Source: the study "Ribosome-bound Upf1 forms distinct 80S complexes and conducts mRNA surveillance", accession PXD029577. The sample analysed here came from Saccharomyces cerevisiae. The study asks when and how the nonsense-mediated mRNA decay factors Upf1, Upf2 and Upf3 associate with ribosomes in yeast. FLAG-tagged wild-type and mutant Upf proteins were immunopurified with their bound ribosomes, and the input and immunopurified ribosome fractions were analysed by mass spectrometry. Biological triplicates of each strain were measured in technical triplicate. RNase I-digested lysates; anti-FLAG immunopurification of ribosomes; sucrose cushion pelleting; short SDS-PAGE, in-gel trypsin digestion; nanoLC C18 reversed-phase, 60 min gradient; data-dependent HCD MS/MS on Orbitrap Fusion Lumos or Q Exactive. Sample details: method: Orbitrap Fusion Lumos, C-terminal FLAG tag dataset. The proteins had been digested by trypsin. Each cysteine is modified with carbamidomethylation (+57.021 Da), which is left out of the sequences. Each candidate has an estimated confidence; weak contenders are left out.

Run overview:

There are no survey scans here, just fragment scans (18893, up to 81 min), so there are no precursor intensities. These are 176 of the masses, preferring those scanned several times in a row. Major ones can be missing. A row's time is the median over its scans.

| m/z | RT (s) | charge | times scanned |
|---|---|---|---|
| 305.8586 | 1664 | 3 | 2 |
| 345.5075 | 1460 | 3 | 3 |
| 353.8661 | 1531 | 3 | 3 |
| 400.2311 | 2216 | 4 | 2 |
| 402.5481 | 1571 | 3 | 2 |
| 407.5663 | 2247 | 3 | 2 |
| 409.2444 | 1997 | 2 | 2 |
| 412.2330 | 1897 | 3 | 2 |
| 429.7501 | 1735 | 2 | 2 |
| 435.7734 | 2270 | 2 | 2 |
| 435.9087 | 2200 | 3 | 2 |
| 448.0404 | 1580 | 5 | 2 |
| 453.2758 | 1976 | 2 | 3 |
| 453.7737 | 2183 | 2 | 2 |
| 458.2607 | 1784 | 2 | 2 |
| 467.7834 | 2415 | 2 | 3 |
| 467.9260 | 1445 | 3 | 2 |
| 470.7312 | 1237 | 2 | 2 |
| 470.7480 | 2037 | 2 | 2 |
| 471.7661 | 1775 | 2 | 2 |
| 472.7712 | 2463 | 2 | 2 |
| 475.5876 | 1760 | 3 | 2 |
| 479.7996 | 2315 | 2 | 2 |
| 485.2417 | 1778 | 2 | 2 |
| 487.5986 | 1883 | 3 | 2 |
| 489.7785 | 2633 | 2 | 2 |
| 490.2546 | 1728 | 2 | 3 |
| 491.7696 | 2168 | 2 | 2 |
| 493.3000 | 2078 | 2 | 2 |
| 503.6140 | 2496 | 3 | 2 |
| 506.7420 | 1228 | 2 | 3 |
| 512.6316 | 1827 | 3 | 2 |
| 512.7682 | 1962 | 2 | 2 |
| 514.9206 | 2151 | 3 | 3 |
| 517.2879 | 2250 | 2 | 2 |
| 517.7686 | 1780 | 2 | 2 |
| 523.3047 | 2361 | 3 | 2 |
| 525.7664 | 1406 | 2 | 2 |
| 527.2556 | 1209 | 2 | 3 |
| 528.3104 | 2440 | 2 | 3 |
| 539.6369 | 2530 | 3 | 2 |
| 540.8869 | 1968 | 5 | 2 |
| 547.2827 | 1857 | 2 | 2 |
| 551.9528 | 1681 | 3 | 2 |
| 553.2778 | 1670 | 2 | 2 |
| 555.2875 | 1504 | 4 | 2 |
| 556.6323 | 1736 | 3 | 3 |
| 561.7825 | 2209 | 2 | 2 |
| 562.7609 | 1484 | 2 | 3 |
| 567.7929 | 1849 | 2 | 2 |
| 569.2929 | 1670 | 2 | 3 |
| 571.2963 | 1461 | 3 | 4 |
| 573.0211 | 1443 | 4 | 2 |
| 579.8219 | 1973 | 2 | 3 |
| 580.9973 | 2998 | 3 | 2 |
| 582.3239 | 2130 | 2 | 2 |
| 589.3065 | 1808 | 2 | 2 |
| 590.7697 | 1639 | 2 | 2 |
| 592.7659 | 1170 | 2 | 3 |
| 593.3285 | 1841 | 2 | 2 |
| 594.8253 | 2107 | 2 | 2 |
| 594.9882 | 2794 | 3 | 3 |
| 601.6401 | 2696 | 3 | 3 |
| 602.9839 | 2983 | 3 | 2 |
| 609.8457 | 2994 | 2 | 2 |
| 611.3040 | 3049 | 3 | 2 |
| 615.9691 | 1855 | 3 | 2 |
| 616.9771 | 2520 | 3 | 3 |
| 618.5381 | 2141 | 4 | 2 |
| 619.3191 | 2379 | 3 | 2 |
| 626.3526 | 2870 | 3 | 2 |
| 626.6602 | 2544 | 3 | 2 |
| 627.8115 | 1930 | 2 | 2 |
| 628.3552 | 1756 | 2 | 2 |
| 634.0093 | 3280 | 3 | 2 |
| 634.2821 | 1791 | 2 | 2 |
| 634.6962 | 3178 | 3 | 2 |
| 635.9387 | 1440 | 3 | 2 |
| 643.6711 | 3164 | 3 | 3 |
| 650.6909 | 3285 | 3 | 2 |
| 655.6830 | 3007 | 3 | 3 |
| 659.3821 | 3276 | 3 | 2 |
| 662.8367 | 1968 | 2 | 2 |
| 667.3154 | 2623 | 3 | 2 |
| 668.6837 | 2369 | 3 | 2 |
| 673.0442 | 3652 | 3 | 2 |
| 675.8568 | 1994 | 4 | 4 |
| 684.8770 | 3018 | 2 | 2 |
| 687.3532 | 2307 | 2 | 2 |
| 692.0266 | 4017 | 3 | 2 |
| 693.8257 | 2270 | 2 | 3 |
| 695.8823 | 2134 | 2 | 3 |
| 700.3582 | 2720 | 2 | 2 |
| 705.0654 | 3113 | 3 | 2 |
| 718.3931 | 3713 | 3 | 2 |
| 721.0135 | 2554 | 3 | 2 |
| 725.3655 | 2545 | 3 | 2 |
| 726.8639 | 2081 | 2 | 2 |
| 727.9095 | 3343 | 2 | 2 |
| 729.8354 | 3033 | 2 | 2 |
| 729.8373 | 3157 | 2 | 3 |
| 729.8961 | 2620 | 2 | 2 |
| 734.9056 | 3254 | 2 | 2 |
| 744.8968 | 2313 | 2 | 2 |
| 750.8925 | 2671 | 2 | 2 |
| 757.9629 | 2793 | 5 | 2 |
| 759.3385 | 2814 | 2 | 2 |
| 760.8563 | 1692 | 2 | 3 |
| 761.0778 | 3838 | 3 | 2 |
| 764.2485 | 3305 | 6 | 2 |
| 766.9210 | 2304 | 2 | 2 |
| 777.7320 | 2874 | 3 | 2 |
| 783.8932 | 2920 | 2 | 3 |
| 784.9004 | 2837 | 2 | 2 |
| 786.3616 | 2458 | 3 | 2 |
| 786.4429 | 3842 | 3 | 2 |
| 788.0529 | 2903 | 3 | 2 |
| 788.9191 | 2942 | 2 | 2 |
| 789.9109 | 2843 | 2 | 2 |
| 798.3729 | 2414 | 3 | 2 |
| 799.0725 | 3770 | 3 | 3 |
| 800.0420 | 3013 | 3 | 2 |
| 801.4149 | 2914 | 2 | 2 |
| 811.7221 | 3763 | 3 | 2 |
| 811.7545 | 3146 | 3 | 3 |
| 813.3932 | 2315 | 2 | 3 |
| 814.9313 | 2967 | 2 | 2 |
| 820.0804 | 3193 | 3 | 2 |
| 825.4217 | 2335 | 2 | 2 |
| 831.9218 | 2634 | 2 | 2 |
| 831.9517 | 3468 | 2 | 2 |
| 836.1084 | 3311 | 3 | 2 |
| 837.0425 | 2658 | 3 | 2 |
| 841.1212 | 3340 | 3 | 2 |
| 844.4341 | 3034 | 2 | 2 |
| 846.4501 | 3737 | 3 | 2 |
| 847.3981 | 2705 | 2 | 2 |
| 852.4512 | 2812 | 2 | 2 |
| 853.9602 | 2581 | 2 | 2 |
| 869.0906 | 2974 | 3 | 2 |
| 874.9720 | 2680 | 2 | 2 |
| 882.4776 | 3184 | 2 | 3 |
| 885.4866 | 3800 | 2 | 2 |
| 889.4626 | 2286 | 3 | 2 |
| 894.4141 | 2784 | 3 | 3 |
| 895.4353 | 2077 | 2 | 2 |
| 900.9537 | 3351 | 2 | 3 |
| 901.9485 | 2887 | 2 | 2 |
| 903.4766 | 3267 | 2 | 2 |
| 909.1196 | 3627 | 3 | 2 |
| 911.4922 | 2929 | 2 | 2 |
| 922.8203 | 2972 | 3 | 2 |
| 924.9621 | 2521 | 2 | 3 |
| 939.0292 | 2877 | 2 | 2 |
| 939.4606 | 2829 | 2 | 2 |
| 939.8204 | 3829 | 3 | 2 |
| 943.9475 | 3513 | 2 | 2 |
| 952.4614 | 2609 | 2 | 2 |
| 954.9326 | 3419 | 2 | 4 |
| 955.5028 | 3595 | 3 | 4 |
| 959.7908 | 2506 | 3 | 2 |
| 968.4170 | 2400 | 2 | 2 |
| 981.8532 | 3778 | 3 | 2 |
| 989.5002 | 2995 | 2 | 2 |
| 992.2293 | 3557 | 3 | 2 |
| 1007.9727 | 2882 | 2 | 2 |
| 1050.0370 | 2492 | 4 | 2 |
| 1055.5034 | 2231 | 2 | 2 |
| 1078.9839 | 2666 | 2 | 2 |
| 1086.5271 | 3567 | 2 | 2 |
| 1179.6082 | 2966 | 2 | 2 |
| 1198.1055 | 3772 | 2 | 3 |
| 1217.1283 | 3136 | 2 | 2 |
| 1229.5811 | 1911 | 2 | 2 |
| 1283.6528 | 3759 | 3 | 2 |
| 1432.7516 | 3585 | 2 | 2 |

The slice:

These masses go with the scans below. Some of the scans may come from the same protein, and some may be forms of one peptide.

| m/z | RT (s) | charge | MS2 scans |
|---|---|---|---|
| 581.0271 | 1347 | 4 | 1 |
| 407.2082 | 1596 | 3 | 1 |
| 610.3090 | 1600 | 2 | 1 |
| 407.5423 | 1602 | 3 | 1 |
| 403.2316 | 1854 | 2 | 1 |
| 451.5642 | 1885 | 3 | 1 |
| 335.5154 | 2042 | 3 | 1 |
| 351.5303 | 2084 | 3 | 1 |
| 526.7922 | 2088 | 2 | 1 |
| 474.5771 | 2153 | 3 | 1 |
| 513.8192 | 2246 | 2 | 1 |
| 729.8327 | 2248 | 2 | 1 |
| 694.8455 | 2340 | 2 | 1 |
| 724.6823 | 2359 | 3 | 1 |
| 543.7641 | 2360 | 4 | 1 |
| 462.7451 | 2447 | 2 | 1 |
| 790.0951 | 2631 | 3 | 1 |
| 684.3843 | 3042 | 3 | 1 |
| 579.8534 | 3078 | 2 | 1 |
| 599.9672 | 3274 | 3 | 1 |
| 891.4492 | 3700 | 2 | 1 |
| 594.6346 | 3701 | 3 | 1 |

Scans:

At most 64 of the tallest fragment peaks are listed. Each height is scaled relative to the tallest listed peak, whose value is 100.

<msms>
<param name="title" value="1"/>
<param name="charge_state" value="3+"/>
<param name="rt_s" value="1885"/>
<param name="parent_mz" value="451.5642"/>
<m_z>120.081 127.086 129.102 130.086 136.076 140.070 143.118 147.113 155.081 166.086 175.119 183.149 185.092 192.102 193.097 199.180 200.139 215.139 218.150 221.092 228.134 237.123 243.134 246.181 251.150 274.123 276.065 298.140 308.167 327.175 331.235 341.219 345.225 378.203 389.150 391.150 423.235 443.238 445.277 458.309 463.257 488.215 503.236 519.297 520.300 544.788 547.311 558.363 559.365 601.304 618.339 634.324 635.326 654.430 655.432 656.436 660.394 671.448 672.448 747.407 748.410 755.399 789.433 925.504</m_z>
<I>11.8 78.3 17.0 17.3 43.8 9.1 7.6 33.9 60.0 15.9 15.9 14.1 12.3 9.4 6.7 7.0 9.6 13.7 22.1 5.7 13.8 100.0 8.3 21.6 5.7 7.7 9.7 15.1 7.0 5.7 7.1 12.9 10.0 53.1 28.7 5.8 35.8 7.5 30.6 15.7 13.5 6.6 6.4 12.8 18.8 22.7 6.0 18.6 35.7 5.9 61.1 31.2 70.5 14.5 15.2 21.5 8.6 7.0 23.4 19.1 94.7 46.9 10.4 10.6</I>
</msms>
Ion assignments:
175.119 → y1+
345.225 → y3+
458.309 → y4+
618.339 → y5+
755.399 → y6+
378.203 → y6++
925.504 → y8+
463.257 → y8++
544.788 → y9++
237.123 → a2+
136.076 → imm. Y
Leading candidate: TYYGIHCLAVR, probability 99%
From: 26S proteasome regulatory subunit RPN7 (RPN7, Q06103)
Another precursor seems to contribute: ETLINIAK (2+), giving y1+ 147.113, y2+ 218.150, y3+ 331.235, y4+ 445.277, y5+ 558.363, y6+ 671.448

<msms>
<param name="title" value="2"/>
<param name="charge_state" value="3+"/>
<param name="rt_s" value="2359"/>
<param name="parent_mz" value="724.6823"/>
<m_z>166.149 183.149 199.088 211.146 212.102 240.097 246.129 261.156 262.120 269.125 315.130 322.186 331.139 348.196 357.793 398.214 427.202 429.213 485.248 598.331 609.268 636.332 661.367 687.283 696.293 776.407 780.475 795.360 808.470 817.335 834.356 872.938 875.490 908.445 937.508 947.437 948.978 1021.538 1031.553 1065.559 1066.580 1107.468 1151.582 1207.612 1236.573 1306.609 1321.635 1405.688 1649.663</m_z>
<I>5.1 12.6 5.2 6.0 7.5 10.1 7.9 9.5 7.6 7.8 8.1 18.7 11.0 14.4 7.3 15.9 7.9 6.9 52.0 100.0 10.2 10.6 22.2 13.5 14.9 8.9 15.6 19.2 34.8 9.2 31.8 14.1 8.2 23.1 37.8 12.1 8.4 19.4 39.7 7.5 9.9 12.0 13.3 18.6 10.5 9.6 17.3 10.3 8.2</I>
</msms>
Ion assignments:
261.156 → y2+
398.214 → y3+
687.283 → y5+
834.356 → y6+
947.437 → y7+
1107.468 → y8+
485.248 → b4+
598.331 → b5+
348.196 → b6++
808.470 → b7+
937.508 → b8+
1065.559 → b9+
817.335 → y6-NH3+
609.268 → y9-H2O++
780.475 → a7+
183.149 → internal IP-CO
211.146 → internal IP
Leading candidate: NRVDIPLEQCLFCEHNK, probability 99%
From: Cytoplasmic 60S subunit biogenesis factor REI1 (REI1, P38344)

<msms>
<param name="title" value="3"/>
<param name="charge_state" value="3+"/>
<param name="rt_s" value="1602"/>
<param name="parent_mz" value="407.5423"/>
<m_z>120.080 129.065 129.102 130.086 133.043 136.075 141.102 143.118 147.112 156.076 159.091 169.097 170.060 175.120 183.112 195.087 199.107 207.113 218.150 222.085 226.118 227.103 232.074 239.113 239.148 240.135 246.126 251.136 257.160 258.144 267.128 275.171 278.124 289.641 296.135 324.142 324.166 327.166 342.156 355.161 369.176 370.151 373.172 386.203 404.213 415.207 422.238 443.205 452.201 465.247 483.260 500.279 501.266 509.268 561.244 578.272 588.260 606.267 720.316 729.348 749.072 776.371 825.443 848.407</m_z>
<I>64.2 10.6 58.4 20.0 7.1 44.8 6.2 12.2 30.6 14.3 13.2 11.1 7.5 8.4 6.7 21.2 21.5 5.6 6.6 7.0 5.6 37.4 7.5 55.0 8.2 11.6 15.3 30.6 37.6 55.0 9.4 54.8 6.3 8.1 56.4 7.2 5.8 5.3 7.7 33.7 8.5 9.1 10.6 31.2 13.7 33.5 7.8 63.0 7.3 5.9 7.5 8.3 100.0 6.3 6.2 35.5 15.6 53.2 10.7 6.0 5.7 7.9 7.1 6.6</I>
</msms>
Ion assignments:
147.112 → y1+
275.171 → y2+
404.213 → y3+
501.266 → y4+
251.136 → y4++
239.113 → b2+
296.135 → b3+
443.205 → b4+
606.267 → b5+
129.102 → y1-H2O+
130.086 → y1-NH3+
257.160 → y2-H2O+
258.144 → y2-NH3+
386.203 → y3-H2O+
483.260 → y4-H2O+
278.124 → b3-H2O+
588.260 → b5-H2O+
415.207 → a4+
578.272 → a5+
195.087 → internal HG
199.107 → internal PE-CO
227.103 → internal PE
342.156 → internal HGF
355.161 → internal PEQ
120.080 → imm. F
136.075 → imm. Y
Leading candidate: THGFYIPEQK isolated at M+1, probability 99%
From: Cytoplasmic 60S subunit biogenesis factor REI1 (REI1, P38344)

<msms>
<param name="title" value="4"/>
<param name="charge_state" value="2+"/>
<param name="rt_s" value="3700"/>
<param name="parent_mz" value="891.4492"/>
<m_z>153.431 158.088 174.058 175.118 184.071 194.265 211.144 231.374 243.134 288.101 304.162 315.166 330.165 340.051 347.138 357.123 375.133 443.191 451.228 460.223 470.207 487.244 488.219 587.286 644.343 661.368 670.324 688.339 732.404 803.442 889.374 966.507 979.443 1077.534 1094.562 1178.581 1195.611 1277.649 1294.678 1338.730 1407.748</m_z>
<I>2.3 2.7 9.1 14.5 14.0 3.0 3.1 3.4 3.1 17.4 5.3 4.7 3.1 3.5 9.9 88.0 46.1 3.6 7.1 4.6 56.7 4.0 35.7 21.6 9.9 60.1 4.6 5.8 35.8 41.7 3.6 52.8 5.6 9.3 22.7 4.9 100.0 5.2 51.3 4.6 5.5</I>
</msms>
Ion assignments:
175.118 → y1+
304.162 → y2+
451.228 → y3+
661.368 → y5+
732.404 → y6+
803.442 → y7+
966.507 → y8+
1094.562 → y9+
1195.611 → y10+
1294.678 → y11+
1407.748 → y12+
174.058 → b1+
288.101 → b2+
375.133 → b3+
488.219 → b4+
587.286 → b5+
688.339 → b6+
979.443 → b8+
644.343 → y5-NH3+
1077.534 → y9-NH3+
1178.581 → y10-NH3+
1277.649 → y11-NH3+
357.123 → b3-H2O+
470.207 → b4-H2O+
670.324 → b6-H2O+
347.138 → a3+
460.223 → a4+
211.144 → internal PL
315.166 → internal NSL
Leading candidate: [Acetyl]-MNSLVTQYAAPLFER, probability 99%
From: Fatty acid elongase 2 (ELO2, P25358)

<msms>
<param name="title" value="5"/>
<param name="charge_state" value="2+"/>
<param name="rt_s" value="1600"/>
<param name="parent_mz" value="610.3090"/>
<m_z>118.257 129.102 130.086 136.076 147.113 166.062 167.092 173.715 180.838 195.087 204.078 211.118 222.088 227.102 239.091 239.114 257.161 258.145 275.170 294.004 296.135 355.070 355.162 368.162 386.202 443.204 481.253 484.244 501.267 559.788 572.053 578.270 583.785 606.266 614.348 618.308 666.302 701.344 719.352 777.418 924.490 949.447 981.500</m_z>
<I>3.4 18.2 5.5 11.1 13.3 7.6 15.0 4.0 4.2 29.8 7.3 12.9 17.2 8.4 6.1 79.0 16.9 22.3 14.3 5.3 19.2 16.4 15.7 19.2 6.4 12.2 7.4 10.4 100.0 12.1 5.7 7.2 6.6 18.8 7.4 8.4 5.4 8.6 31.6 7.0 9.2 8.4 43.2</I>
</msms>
Ion assignments:
147.113 → y1+
275.170 → y2+
501.267 → y4+
614.348 → y5+
777.418 → y6+
924.490 → y7+
981.500 → y8+
559.788 → y9++
239.114 → b2+
296.135 → b3+
443.204 → b4+
606.266 → b5+
719.352 → b6+
129.102 → y1-H2O+
130.086 → y1-NH3+
257.161 → y2-H2O+
258.145 → y2-NH3+
386.202 → y3-H2O+
484.244 → y4-NH3+
701.344 → b6-H2O+
211.118 → a2+
578.270 → a5+
167.092 → internal HG-CO
195.087 → internal HG
227.102 → internal PE
355.162 → internal PEQ
368.162 → internal GFY
136.076 → imm. Y
Leading candidate: THGFYIPEQK, probability 99%
From: Cytoplasmic 60S subunit biogenesis factor REI1 (REI1, P38344)

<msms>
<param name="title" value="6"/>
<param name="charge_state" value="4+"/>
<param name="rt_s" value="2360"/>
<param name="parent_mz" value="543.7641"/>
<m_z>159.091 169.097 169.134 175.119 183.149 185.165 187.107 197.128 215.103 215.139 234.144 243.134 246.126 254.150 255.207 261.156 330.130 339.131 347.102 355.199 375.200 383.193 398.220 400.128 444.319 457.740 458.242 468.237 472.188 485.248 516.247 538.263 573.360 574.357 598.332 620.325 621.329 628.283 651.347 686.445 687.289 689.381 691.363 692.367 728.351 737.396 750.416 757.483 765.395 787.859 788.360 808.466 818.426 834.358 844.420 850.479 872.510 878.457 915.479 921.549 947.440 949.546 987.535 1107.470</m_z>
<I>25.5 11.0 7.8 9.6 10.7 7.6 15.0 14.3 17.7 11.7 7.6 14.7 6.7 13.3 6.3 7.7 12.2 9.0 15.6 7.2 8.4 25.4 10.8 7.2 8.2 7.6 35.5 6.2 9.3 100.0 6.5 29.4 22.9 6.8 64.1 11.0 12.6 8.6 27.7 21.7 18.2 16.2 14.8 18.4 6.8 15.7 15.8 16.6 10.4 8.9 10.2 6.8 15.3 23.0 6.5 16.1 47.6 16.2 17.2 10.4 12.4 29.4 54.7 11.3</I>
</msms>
Same neutral mass as scan 2, at another charge and at about the same time. The peaks in common include scan 2's b4+, b5+, b7+, y2+, y5+, y6+, y7+ and y8+.
Ion assignments:
261.156 → y2+
687.289 → y5+
834.358 → y6+
947.440 → y7+
1107.470 → y8+
787.859 → y12++
485.248 → b4+
598.332 → b5+
808.466 → b7+
788.360 → y12++ 13C
Leading candidate: NRVDIPLEQCLFCEHNK, probability 99%
From: Cytoplasmic 60S subunit biogenesis factor REI1 (REI1, P38344)

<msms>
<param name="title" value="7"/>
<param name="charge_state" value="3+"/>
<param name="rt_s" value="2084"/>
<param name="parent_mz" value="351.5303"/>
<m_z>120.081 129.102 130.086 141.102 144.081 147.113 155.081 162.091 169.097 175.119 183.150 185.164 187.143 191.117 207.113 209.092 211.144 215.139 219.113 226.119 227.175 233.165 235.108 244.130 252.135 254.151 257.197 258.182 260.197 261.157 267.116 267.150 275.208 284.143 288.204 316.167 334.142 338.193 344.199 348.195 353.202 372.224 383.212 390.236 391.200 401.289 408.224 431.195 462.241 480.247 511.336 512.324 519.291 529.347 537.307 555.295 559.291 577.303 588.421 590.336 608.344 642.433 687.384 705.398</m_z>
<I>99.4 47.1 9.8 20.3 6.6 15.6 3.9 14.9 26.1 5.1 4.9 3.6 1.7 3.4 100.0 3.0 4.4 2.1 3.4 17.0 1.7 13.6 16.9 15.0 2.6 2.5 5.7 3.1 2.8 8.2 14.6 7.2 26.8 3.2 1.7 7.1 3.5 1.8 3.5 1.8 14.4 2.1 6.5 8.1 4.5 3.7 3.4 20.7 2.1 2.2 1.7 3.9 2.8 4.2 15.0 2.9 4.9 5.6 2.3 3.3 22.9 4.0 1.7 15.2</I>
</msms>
Ion assignments:
147.113 → y1+
275.208 → y2+
390.236 → y3+
537.307 → y4+
608.344 → y5+
705.398 → y6+
353.202 → y6++
235.108 → b2+
348.195 → b3+
129.102 → y1-H2O+
130.086 → y1-NH3+
257.197 → y2-H2O+
258.182 → y2-NH3+
372.224 → y3-H2O+
519.291 → y4-H2O+
590.336 → y5-H2O+
687.384 → y6-H2O+
344.199 → y6-H2O++
207.113 → a2+
141.102 → internal PA-CO
169.097 → internal PA
183.150 → internal LP-CO
191.117 → internal AF-CO
211.144 → internal LP
219.113 → internal AF
244.130 → internal DK
316.167 → internal PAF
334.142 → internal AFD
391.200 → internal FDK
431.195 → internal PAFD
559.291 → internal PAFDK
120.081 → imm. F
Leading candidate: SFLPAFDKK, probability 99%
From: Cytoplasmic 60S subunit biogenesis factor REI1 (REI1, P38344)

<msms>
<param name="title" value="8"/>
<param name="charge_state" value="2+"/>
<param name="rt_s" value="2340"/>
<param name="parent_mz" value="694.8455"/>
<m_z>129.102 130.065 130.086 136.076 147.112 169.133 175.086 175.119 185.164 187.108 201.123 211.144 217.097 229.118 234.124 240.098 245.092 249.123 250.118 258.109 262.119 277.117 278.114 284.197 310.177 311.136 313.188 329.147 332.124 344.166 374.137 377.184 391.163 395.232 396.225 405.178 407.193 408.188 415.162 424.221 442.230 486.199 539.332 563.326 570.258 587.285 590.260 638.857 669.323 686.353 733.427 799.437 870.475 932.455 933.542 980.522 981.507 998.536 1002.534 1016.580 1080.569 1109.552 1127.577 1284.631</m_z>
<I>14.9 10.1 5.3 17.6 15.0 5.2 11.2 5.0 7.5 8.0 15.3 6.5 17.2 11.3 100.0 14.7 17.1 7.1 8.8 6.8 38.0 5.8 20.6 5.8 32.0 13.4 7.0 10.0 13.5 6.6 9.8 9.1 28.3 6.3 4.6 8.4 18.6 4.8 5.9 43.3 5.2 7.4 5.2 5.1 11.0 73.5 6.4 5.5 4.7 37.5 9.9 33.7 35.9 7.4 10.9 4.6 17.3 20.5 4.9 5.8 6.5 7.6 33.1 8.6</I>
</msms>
Ion assignments:
147.112 → y1+
310.177 → y2+
424.221 → y3+
587.285 → y4+
686.353 → y5+
799.437 → y6+
870.475 → y7+
998.536 → y8+
1127.577 → y9+
262.119 → b2+
391.163 → b3+
590.260 → b5+
129.102 → y1-H2O+
130.086 → y1-NH3+
407.193 → y3-NH3+
570.258 → y4-NH3+
669.323 → y5-NH3+
981.507 → y8-NH3+
245.092 → b2-NH3+
374.137 → b3-NH3+
234.124 → a2+
240.098 → internal EQ-H2O
249.123 → internal FE-CO
250.118 → internal YN-CO
258.109 → internal EQ
277.117 → internal FE
278.114 → internal YN
284.197 → internal ALV
311.136 → internal EQA-H2O
313.188 → internal QAL
329.147 → internal EQA
377.184 → internal VYN
405.178 → internal FEQ
442.230 → internal EQAL
136.076 → imm. Y
Leading candidate: NFEQALVYNYK, probability 99%
From: Nucleolar complex-associated protein 3 (NOC3, Q07896)

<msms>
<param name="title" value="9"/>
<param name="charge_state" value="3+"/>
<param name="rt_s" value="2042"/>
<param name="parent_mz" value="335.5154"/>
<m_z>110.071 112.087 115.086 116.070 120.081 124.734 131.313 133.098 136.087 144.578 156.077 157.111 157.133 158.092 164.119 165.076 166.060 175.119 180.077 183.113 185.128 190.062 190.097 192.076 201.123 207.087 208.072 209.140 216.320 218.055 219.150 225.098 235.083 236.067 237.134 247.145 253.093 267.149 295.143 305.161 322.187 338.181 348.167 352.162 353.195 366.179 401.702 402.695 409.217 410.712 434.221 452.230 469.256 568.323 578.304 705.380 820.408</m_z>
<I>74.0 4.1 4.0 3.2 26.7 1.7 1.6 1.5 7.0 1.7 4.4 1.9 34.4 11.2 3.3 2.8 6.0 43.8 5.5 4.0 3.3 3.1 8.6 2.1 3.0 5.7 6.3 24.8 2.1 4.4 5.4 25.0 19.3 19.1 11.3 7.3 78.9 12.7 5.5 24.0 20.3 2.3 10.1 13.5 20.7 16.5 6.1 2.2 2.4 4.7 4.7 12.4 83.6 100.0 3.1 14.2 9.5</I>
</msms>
Ion assignments:
175.119 → y1+
322.187 → y2+
469.256 → y3+
568.323 → y4+
705.380 → y5+
353.195 → y5++
820.408 → y6+
410.712 → y6++
185.128 → b2+
158.092 → y1-NH3+
305.161 → y2-NH3+
452.230 → y3-NH3+
401.702 → y6-H2O++
157.133 → a2+
209.140 → internal HV-CO
219.150 → internal VF-CO
225.098 → internal DH-CO
237.134 → internal HV
247.145 → internal VF
253.093 → internal DH
267.149 → internal FF-CO
295.143 → internal FF
352.162 → internal DHV
366.179 → internal LDH
110.071 → imm. H
112.087 → imm. R-NH3
120.081 → imm. F
Leading candidate: ALDHVFFR, probability 99%
From: Nucleolar complex-associated protein 3 (NOC3, Q07896)

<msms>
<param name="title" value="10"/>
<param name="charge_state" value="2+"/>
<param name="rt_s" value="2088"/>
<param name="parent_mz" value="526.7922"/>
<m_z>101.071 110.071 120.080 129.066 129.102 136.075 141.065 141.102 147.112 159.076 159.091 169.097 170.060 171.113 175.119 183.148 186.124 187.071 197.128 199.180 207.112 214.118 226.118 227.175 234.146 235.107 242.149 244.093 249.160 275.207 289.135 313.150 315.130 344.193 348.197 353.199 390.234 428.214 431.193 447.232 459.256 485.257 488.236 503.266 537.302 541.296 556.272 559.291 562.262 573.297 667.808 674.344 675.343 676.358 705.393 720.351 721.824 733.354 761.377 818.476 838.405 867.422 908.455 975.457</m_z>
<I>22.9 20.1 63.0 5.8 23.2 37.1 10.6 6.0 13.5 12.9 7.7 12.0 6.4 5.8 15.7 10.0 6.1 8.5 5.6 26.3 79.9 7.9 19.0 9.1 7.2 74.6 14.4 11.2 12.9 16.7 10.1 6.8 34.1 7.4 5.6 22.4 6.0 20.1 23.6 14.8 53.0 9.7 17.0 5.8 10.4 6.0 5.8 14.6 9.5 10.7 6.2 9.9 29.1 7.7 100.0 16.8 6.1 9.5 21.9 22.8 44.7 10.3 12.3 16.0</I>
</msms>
The same neutral mass as scan 7, at another charge and at about the same time. Shared peaks include that scan's b2+, y1+, y2+, y3+, y4+, y6+ and y6++.
Ion assignments:
147.112 → y1+
275.207 → y2+
390.234 → y3+
537.302 → y4+
705.393 → y6+
353.199 → y6++
818.476 → y7+
235.107 → b2+
129.102 → y1-H2O+
344.193 → y6-H2O++
207.112 → a2+
431.193 → internal PAFD
559.291 → internal PAFDK
120.080 → imm. F
Leading candidate: SFLPAFDKK, probability 99%
From: Cytoplasmic 60S subunit biogenesis factor REI1 (REI1, P38344)

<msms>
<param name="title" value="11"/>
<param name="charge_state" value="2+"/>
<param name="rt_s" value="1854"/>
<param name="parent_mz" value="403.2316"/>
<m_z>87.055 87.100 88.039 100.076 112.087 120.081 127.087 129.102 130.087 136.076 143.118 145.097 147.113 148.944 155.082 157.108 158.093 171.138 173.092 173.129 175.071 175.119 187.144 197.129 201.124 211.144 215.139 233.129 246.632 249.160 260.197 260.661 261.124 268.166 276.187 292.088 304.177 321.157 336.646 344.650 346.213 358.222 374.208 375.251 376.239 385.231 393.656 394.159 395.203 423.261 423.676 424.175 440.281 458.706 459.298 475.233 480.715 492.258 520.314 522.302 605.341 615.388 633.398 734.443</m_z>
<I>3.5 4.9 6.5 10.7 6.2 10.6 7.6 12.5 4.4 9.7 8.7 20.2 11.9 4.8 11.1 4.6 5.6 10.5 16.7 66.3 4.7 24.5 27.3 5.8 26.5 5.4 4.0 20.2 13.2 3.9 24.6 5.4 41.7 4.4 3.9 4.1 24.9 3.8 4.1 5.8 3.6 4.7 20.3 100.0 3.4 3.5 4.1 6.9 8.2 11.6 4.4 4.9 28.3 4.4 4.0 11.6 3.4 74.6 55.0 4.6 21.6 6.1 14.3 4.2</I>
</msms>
Ion assignments:
175.119 → y1+
395.203 → y3+
492.258 → y4+
246.632 → y4++
605.341 → y5+
201.124 → b2+
157.108 → y1-H2O+
158.093 → y1-NH3+
321.157 → y2-NH3+
475.233 → y4-NH3+
173.129 → a2+
268.166 → internal IPG
112.087 → imm. R-NH3
136.076 → imm. Y
Leading candidate: SIIPGYR, probability 95%
From: Nucleolar complex-associated protein 3 (NOC3, Q07896)
Another precursor seems to contribute: ATLPYIK (2+), giving y1+ 147.113, b2+ 173.092, y2+ 260.197, y3+ 423.261, y4+ 520.314, y5+ 633.398, y6+ 734.443

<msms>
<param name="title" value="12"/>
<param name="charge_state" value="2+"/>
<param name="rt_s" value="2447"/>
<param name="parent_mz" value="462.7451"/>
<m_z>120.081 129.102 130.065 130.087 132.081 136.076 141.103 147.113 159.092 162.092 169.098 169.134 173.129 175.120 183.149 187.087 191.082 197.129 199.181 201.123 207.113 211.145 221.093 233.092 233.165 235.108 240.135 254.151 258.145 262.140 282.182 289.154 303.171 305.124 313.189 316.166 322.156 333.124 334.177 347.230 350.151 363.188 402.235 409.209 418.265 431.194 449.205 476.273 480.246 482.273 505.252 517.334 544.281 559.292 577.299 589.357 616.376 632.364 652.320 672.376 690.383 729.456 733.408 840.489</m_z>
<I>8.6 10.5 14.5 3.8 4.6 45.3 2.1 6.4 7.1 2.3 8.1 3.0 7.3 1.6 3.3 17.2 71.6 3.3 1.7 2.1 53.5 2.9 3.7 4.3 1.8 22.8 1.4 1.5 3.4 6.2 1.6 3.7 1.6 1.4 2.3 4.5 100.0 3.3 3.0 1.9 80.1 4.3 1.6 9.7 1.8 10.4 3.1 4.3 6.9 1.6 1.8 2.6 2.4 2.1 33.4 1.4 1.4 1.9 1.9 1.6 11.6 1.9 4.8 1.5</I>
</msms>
Compared with scan 7, this peptide measures about 128.09 Da lighter. Recurring here: that scan's b2+ and y1+. Moved by the same mass, divided by the ion's charge: that scan's y3+ to 262.140 (y2+ here), y4+ to 409.209 (y3+ here), y5+ to 480.246 (y4+ here), y6+ to 577.299 (y5+ here), y6++ to 289.154 (y5++ here).
Ion assignments:
147.113 → y1+
262.140 → y2+
409.209 → y3+
480.246 → y4+
577.299 → y5+
289.154 → y5++
690.383 → y6+
235.108 → b2+
129.102 → y1-H2O+
130.087 → y1-NH3+
559.292 → y5-H2O+
672.376 → y6-H2O+
207.113 → a2+
282.182 → internal LPA
316.166 → internal PAF
431.194 → internal PAFD
120.081 → imm. F
Leading candidate: SFLPAFDK, probability 99%
From: Cytoplasmic 60S subunit biogenesis factor REI1 (REI1, P38344)

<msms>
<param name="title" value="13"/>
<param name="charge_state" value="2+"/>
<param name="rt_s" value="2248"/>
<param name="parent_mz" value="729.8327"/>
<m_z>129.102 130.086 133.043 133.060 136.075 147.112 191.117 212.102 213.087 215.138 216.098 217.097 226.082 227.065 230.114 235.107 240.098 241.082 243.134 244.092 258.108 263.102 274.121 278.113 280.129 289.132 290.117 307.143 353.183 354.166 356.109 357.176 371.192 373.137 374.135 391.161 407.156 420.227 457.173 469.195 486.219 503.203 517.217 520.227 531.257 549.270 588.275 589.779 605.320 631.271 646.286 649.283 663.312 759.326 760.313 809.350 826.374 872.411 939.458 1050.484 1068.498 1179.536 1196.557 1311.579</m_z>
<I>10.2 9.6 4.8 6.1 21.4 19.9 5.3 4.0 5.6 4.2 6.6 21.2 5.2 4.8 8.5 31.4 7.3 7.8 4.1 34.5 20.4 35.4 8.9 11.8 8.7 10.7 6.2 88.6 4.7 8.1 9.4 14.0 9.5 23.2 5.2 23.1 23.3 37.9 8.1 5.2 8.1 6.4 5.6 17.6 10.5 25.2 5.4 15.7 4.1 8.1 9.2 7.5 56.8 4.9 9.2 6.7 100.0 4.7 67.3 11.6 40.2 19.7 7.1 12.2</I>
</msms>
Ion assignments:
147.112 → y1+
307.143 → y2+
420.227 → y3+
549.270 → y4+
663.312 → y5+
826.374 → y6+
939.458 → y7+
1068.498 → y8+
1196.557 → y9+
1311.579 → y10+
263.102 → b2+
391.161 → b3+
129.102 → y1-H2O+
130.086 → y1-NH3+
289.132 → y2-H2O+
290.117 → y2-NH3+
531.257 → y4-H2O+
646.286 → y5-NH3+
809.350 → y6-NH3+
1050.484 → y8-H2O+
1179.536 → y9-NH3+
589.779 → y9-H2O++
374.135 → b3-NH3+
235.107 → a2+
215.138 → internal EL-CO
216.098 → internal DQ-CO
230.114 → internal QE-CO
240.098 → internal QE-H2O
243.134 → internal EL
244.092 → internal DQ
258.108 → internal QE
274.121 → internal LC
278.113 → internal YN
353.183 → internal QEL-H2O
357.176 → internal NEL
371.192 → internal QEL
373.137 → internal DQE
407.156 → internal YNE
486.219 → internal DQEL
133.043 → imm. C(cam)
136.075 → imm. Y
Leading candidate: FDQELYNELCK, probability 99%
From: 26S proteasome regulatory subunit RPN7 (RPN7, Q06103)

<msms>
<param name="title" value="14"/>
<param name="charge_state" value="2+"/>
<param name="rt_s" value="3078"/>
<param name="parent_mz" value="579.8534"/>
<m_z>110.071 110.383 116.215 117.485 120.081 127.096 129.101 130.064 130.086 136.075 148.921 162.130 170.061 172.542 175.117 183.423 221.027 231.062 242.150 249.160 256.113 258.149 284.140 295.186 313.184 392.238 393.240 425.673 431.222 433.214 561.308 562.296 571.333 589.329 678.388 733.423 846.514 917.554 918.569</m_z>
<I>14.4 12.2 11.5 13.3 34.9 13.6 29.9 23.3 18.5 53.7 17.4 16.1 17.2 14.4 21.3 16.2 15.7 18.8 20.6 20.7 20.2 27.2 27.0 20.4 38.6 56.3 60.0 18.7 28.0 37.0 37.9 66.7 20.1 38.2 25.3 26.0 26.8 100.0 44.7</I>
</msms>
Ion assignments:
175.117 → y1+
733.423 → y6+
846.514 → y7+
917.554 → y8+
242.150 → b2+
313.184 → b3+
571.333 → p-NH3++
120.081 → imm. F
Leading candidate: IQAILANFLR, probability 90%
From: Protein STU1 (STU1, P38198)

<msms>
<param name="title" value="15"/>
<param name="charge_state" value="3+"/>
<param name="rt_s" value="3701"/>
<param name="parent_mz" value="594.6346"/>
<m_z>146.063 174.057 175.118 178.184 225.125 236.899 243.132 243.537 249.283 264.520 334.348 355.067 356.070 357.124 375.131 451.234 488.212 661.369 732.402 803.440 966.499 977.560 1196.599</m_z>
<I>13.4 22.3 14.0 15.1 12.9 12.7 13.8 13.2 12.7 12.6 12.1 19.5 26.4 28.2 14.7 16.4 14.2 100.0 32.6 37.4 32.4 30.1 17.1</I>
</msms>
The same neutral mass as scan 4, at another charge and at about the same time. Recurring here: scan 4's b3+, b4+, y1+, y3+, y5+, y6+, y7+ and y8+.
Ion assignments:
175.118 → y1+
451.234 → y3+
661.369 → y5+
732.402 → y6+
803.440 → y7+
966.499 → y8+
174.057 → b1+
375.131 → b3+
488.212 → b4+
357.124 → b3-H2O+
146.063 → a1+
Leading candidate: [Acetyl]-MNSLVTQYAAPLFER, probability 99%
From: Fatty acid elongase 2 (ELO2, P25358)

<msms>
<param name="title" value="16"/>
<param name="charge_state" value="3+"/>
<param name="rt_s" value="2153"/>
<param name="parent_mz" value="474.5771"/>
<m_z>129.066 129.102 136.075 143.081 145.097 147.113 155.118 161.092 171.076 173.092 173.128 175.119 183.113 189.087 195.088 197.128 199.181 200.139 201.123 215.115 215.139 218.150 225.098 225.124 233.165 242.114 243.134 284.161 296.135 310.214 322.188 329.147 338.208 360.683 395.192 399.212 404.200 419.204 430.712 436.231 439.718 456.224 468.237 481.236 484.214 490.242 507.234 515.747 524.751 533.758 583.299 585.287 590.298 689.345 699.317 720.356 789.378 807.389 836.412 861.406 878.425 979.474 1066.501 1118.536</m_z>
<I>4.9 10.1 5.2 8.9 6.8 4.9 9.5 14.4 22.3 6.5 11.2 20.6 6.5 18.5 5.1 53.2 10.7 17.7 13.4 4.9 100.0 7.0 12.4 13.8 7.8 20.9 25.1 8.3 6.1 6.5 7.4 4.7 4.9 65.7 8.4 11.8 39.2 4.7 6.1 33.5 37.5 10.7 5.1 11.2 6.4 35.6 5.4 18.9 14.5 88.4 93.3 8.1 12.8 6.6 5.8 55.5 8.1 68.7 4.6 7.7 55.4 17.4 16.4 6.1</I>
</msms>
Ion assignments:
175.119 → y1+
322.188 → y2+
436.231 → y3+
583.299 → y4+
720.356 → y5+
360.683 → y5++
807.389 → y6+
404.200 → y6++
878.425 → y7+
439.718 → y7++
979.474 → y8+
490.242 → y8++
1066.501 → y9+
533.758 → y9++
590.298 → y10++
243.134 → b2+
419.204 → y3-NH3+
789.378 → y6-H2O+
395.192 → y6-H2O++
861.406 → y7-NH3+
430.712 → y7-H2O++
481.236 → y8-H2O++
524.751 → y9-H2O++
225.124 → b2-H2O+
338.208 → b3-H2O+
215.139 → a2+
145.097 → internal TA-CO
161.092 → internal ST-CO
171.076 → internal ST-H2O
173.092 → internal TA
173.128 → internal IS-CO
183.113 → internal IS-H2O
189.087 → internal ST
201.123 → internal IS
225.098 → internal SH
296.135 → internal ASH
Leading candidate: ELISTASHFNFR, probability 99%
From: Nucleolar complex-associated protein 3 (NOC3, Q07896)

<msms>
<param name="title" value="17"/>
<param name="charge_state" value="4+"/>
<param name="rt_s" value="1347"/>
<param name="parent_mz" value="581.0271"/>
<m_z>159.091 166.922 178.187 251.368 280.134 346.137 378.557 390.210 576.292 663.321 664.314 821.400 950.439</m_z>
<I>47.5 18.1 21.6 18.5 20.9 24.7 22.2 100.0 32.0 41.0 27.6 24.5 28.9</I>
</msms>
Ion assignments:
390.210 → y4+
576.292 → y5+
663.321 → y6+
950.439 → y9+
280.134 → y5-NH3++
346.137 → b3-NH3+
159.091 → imm. W
Leading candidate: QAYAVSEKAGHQTSAESWGTGR, probability 60%
From: Large ribosomal subunit protein uL4A (RPL4A, P10664) (or a close relative), if the peptide is right

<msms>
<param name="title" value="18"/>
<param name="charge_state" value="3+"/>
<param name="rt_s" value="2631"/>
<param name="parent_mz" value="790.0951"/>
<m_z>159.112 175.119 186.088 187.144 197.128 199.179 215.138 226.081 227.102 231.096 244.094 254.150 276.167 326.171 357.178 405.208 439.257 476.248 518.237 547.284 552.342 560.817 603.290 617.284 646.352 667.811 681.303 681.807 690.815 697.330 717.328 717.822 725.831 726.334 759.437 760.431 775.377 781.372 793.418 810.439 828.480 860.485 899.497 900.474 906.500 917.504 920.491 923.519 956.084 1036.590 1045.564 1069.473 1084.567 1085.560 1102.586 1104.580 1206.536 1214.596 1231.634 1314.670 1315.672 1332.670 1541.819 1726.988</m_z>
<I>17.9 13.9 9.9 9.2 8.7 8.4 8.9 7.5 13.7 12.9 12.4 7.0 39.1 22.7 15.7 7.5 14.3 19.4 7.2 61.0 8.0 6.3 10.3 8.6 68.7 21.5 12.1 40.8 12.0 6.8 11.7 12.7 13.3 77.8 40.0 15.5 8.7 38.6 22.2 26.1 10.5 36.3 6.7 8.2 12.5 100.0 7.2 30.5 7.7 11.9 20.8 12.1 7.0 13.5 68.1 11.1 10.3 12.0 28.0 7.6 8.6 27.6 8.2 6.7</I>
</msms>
Ion assignments:
175.119 → y1+
276.167 → y2+
405.208 → y3+
476.248 → y4+
547.284 → y5+
646.352 → y6+
759.437 → y7+
860.485 → y8+
917.504 → y9+
1045.564 → y10+
1102.586 → y11+
1231.634 → y12+
1332.670 → y13+
244.094 → b2+
357.178 → b3+
810.439 → b7+
923.519 → b8+
899.497 → y9-H2O+
900.474 → y9-NH3+
1084.567 → y11-H2O+
1085.560 → y11-NH3+
1214.596 → y12-NH3+
1314.670 → y13-H2O+
1541.819 → y15-NH3+
226.081 → b2-H2O+
793.418 → b7-NH3+
906.500 → b8-NH3+
560.817 → b10-NH3++
186.088 → internal GQ
187.144 → internal LT-CO
197.128 → internal LT-H2O
215.138 → internal LT
227.102 → internal PE
231.096 → internal TE
326.171 → internal PEV
439.257 → internal PEVI
552.342 → internal PEVIL
1315.672 → y13-H2O+ 13C
Leading candidate: QDLKPEVILTEGQGTLVAAETR, probability 99%
From: Cytoplasmic 60S subunit biogenesis factor REI1 (REI1, P38344)

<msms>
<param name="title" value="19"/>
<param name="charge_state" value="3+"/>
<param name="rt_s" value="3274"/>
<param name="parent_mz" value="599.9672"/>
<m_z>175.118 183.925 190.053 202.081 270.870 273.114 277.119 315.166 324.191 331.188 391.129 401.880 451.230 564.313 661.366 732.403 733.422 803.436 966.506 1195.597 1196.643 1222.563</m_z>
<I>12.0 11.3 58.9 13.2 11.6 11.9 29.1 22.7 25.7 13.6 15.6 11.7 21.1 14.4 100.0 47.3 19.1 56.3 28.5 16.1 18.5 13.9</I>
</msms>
Against scan 4, the neutral mass is about 16.00 Da heavier. Recurring here: scan 4's y1+, y3+, y5+, y6+, y7+, y8+ and y10+. Moved by the same mass: scan 4's b1+ to 190.053, b3+ to 391.129.
Ion assignments:
175.118 → y1+
451.230 → y3+
564.313 → y4+
661.366 → y5+
331.188 → y5++
732.403 → y6+
803.436 → y7+
966.506 → y8+
1195.597 → y10+
190.053 → b1+
391.129 → b3+
202.081 → internal NS
277.119 → internal FE
315.166 → internal NSL
Leading candidate: [Acetyl]-M[Oxidation]NSLVTQYAAPLFER, probability 99%
From: Fatty acid elongase 2 (ELO2, P25358)

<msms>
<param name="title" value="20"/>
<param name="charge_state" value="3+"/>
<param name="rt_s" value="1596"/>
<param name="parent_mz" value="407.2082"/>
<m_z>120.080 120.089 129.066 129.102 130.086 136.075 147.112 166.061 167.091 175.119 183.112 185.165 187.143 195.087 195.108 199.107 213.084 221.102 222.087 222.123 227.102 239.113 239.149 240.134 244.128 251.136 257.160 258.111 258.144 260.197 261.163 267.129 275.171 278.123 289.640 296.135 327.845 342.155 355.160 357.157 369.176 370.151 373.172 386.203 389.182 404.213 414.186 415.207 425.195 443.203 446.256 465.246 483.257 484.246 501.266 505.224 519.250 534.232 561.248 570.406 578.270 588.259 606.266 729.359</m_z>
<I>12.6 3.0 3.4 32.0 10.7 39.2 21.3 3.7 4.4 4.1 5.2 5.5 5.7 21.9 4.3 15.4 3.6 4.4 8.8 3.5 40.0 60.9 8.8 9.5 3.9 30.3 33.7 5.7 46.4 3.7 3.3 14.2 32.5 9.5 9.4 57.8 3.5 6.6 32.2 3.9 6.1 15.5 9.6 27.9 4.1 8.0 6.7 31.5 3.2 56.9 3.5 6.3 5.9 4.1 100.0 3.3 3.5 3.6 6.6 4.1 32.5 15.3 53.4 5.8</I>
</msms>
The same neutral mass as scan 5, at another charge and at about the same time. The peaks in common include that scan's b2+, b3+, b4+, b5+, y1+, y2+ and y4+.
Ion assignments:
147.112 → y1+
275.171 → y2+
404.213 → y3+
501.266 → y4+
251.136 → y4++
239.113 → b2+
296.135 → b3+
443.203 → b4+
606.266 → b5+
129.102 → y1-H2O+
130.086 → y1-NH3+
257.160 → y2-H2O+
258.144 → y2-NH3+
386.203 → y3-H2O+
483.257 → y4-H2O+
221.102 → b2-H2O+
278.123 → b3-H2O+
425.195 → b4-H2O+
588.259 → b5-H2O+
415.207 → a4+
578.270 → a5+
167.091 → internal HG-CO
195.087 → internal HG
199.107 → internal PE-CO
227.102 → internal PE
342.155 → internal HGF
355.160 → internal PEQ
120.080 → imm. F
136.075 → imm. Y
Leading candidate: THGFYIPEQK, probability 99%
From: Cytoplasmic 60S subunit biogenesis factor REI1 (REI1, P38344)

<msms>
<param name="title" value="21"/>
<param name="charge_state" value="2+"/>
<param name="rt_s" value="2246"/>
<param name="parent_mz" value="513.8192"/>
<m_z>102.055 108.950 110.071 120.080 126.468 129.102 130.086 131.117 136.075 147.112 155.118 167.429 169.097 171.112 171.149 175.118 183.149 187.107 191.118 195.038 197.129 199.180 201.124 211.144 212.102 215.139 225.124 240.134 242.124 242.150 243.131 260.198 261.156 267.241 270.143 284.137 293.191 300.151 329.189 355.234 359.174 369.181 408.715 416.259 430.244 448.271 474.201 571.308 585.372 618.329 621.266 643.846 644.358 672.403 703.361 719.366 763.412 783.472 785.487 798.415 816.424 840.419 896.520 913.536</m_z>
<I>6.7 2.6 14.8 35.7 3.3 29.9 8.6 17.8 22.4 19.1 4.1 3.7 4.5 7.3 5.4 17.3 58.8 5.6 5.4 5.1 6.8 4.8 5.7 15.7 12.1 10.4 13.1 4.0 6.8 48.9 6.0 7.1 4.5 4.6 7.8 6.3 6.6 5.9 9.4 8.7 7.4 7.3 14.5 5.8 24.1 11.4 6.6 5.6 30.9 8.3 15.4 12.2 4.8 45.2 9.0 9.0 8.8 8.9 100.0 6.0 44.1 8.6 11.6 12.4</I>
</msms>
Ion assignments:
175.118 → y1+
585.372 → y5+
293.191 → y5++
672.403 → y6+
785.487 → y7+
242.150 → b2+
355.234 → b3+
896.520 → y8-NH3+
448.271 → y8-H2O++
225.124 → b2-NH3+
Leading candidate: IQLSPSLIR, probability 99%
From: DNA mismatch repair protein MSH3 (MSH3, P25336)

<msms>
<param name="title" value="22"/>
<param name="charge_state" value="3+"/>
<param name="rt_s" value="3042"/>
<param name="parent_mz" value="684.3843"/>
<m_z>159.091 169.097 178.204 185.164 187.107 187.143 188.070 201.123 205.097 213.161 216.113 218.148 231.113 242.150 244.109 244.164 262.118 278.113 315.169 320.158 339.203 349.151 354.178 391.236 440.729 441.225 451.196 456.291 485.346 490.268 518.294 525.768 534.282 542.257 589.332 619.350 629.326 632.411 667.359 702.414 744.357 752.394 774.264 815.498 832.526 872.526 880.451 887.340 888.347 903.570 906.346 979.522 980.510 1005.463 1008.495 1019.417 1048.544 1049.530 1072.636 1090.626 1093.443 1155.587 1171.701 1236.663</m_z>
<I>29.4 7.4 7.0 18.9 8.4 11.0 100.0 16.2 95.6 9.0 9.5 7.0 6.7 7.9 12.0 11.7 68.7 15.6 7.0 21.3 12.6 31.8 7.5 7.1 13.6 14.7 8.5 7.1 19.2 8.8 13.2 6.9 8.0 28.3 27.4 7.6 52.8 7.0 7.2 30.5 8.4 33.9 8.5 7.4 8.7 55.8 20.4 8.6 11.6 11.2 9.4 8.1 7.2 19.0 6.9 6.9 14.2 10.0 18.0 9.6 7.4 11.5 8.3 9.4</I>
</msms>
Ion assignments:
218.148 → y2+
518.294 → y5+
589.332 → y6+
702.414 → y7+
815.498 → y8+
872.526 → y9+
1072.636 → y11+
1171.701 → y12+
542.257 → b6+
752.394 → b8+
880.451 → b9+
979.522 → b10+
1236.663 → b13+
201.123 → y2-NH3+
1048.544 → b11-H2O+
1049.530 → b11-NH3+
315.169 → internal QVS
339.203 → internal PIQ
354.178 → internal NAAP
Leading candidate: TPSNAAPIQVSLGILATQAAK, probability 90%
From: Nucleolar complex-associated protein 3 (NOC3, Q07896)

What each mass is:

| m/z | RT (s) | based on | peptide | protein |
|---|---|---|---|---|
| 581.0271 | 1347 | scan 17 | QAYAVSEKAGHQTSAESWGTGR (uncertain) | RPL4A (or a close relative), if the peptide is right |
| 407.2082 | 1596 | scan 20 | THGFYIPEQK | REI1 |
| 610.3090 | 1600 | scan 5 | THGFYIPEQK | REI1 |
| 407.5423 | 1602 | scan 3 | THGFYIPEQK isolated at M+1 | REI1 |
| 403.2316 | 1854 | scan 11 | SIIPGYR | NOC3 |
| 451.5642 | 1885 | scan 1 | TYYGIHCLAVR | RPN7 |
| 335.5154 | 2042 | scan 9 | ALDHVFFR | NOC3 |
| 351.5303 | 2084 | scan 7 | SFLPAFDKK | REI1 |
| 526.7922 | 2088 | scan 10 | SFLPAFDKK | REI1 |
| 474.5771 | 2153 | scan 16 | ELISTASHFNFR | NOC3 |
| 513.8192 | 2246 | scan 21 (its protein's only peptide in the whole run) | IQLSPSLIR | MSH3 (rests on one peptide) |
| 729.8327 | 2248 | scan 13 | FDQELYNELCK | RPN7 |
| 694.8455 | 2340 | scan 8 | NFEQALVYNYK | NOC3 |
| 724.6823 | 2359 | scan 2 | NRVDIPLEQCLFCEHNK | REI1 |
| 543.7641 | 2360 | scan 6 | NRVDIPLEQCLFCEHNK | REI1 |
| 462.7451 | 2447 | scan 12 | SFLPAFDK | REI1 |
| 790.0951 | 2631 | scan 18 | QDLKPEVILTEGQGTLVAAETR | REI1 |
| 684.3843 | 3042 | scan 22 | TPSNAAPIQVSLGILATQAAK | NOC3 |
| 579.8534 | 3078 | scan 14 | IQAILANFLR | STU1 |
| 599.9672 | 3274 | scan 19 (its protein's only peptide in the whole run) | [Acetyl]-M[Oxidation]NSLVTQYAAPLFER | ELO2 (rests on one peptide) |
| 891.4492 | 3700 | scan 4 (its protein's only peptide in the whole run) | [Acetyl]-MNSLVTQYAAPLFER | ELO2 (rests on one peptide) |
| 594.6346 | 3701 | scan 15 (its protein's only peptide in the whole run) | [Acetyl]-MNSLVTQYAAPLFER | ELO2 (rests on one peptide) |

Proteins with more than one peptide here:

- Scans 1 and 13: 2 peptides of 26S proteasome regulatory subunit RPN7 (RPN7, Q06103). These scans cover residues 94-104 and 212-222 of its 429 residues.
- Scans 2, 3, 5, 6, 7, 10, 12, 18 and 20: 5 peptides of Cytoplasmic 60S subunit biogenesis factor REI1 (REI1, P38344). These scans cover residues 155-171, 186-195 and 324-354 of its 393 residues.
- Scans 8, 9, 11, 16 and 22: 5 peptides of Nucleolar complex-associated protein 3 (NOC3, Q07896). These scans cover residues 187-193, 215-225, 237-269 and 549-556 of its 663 residues.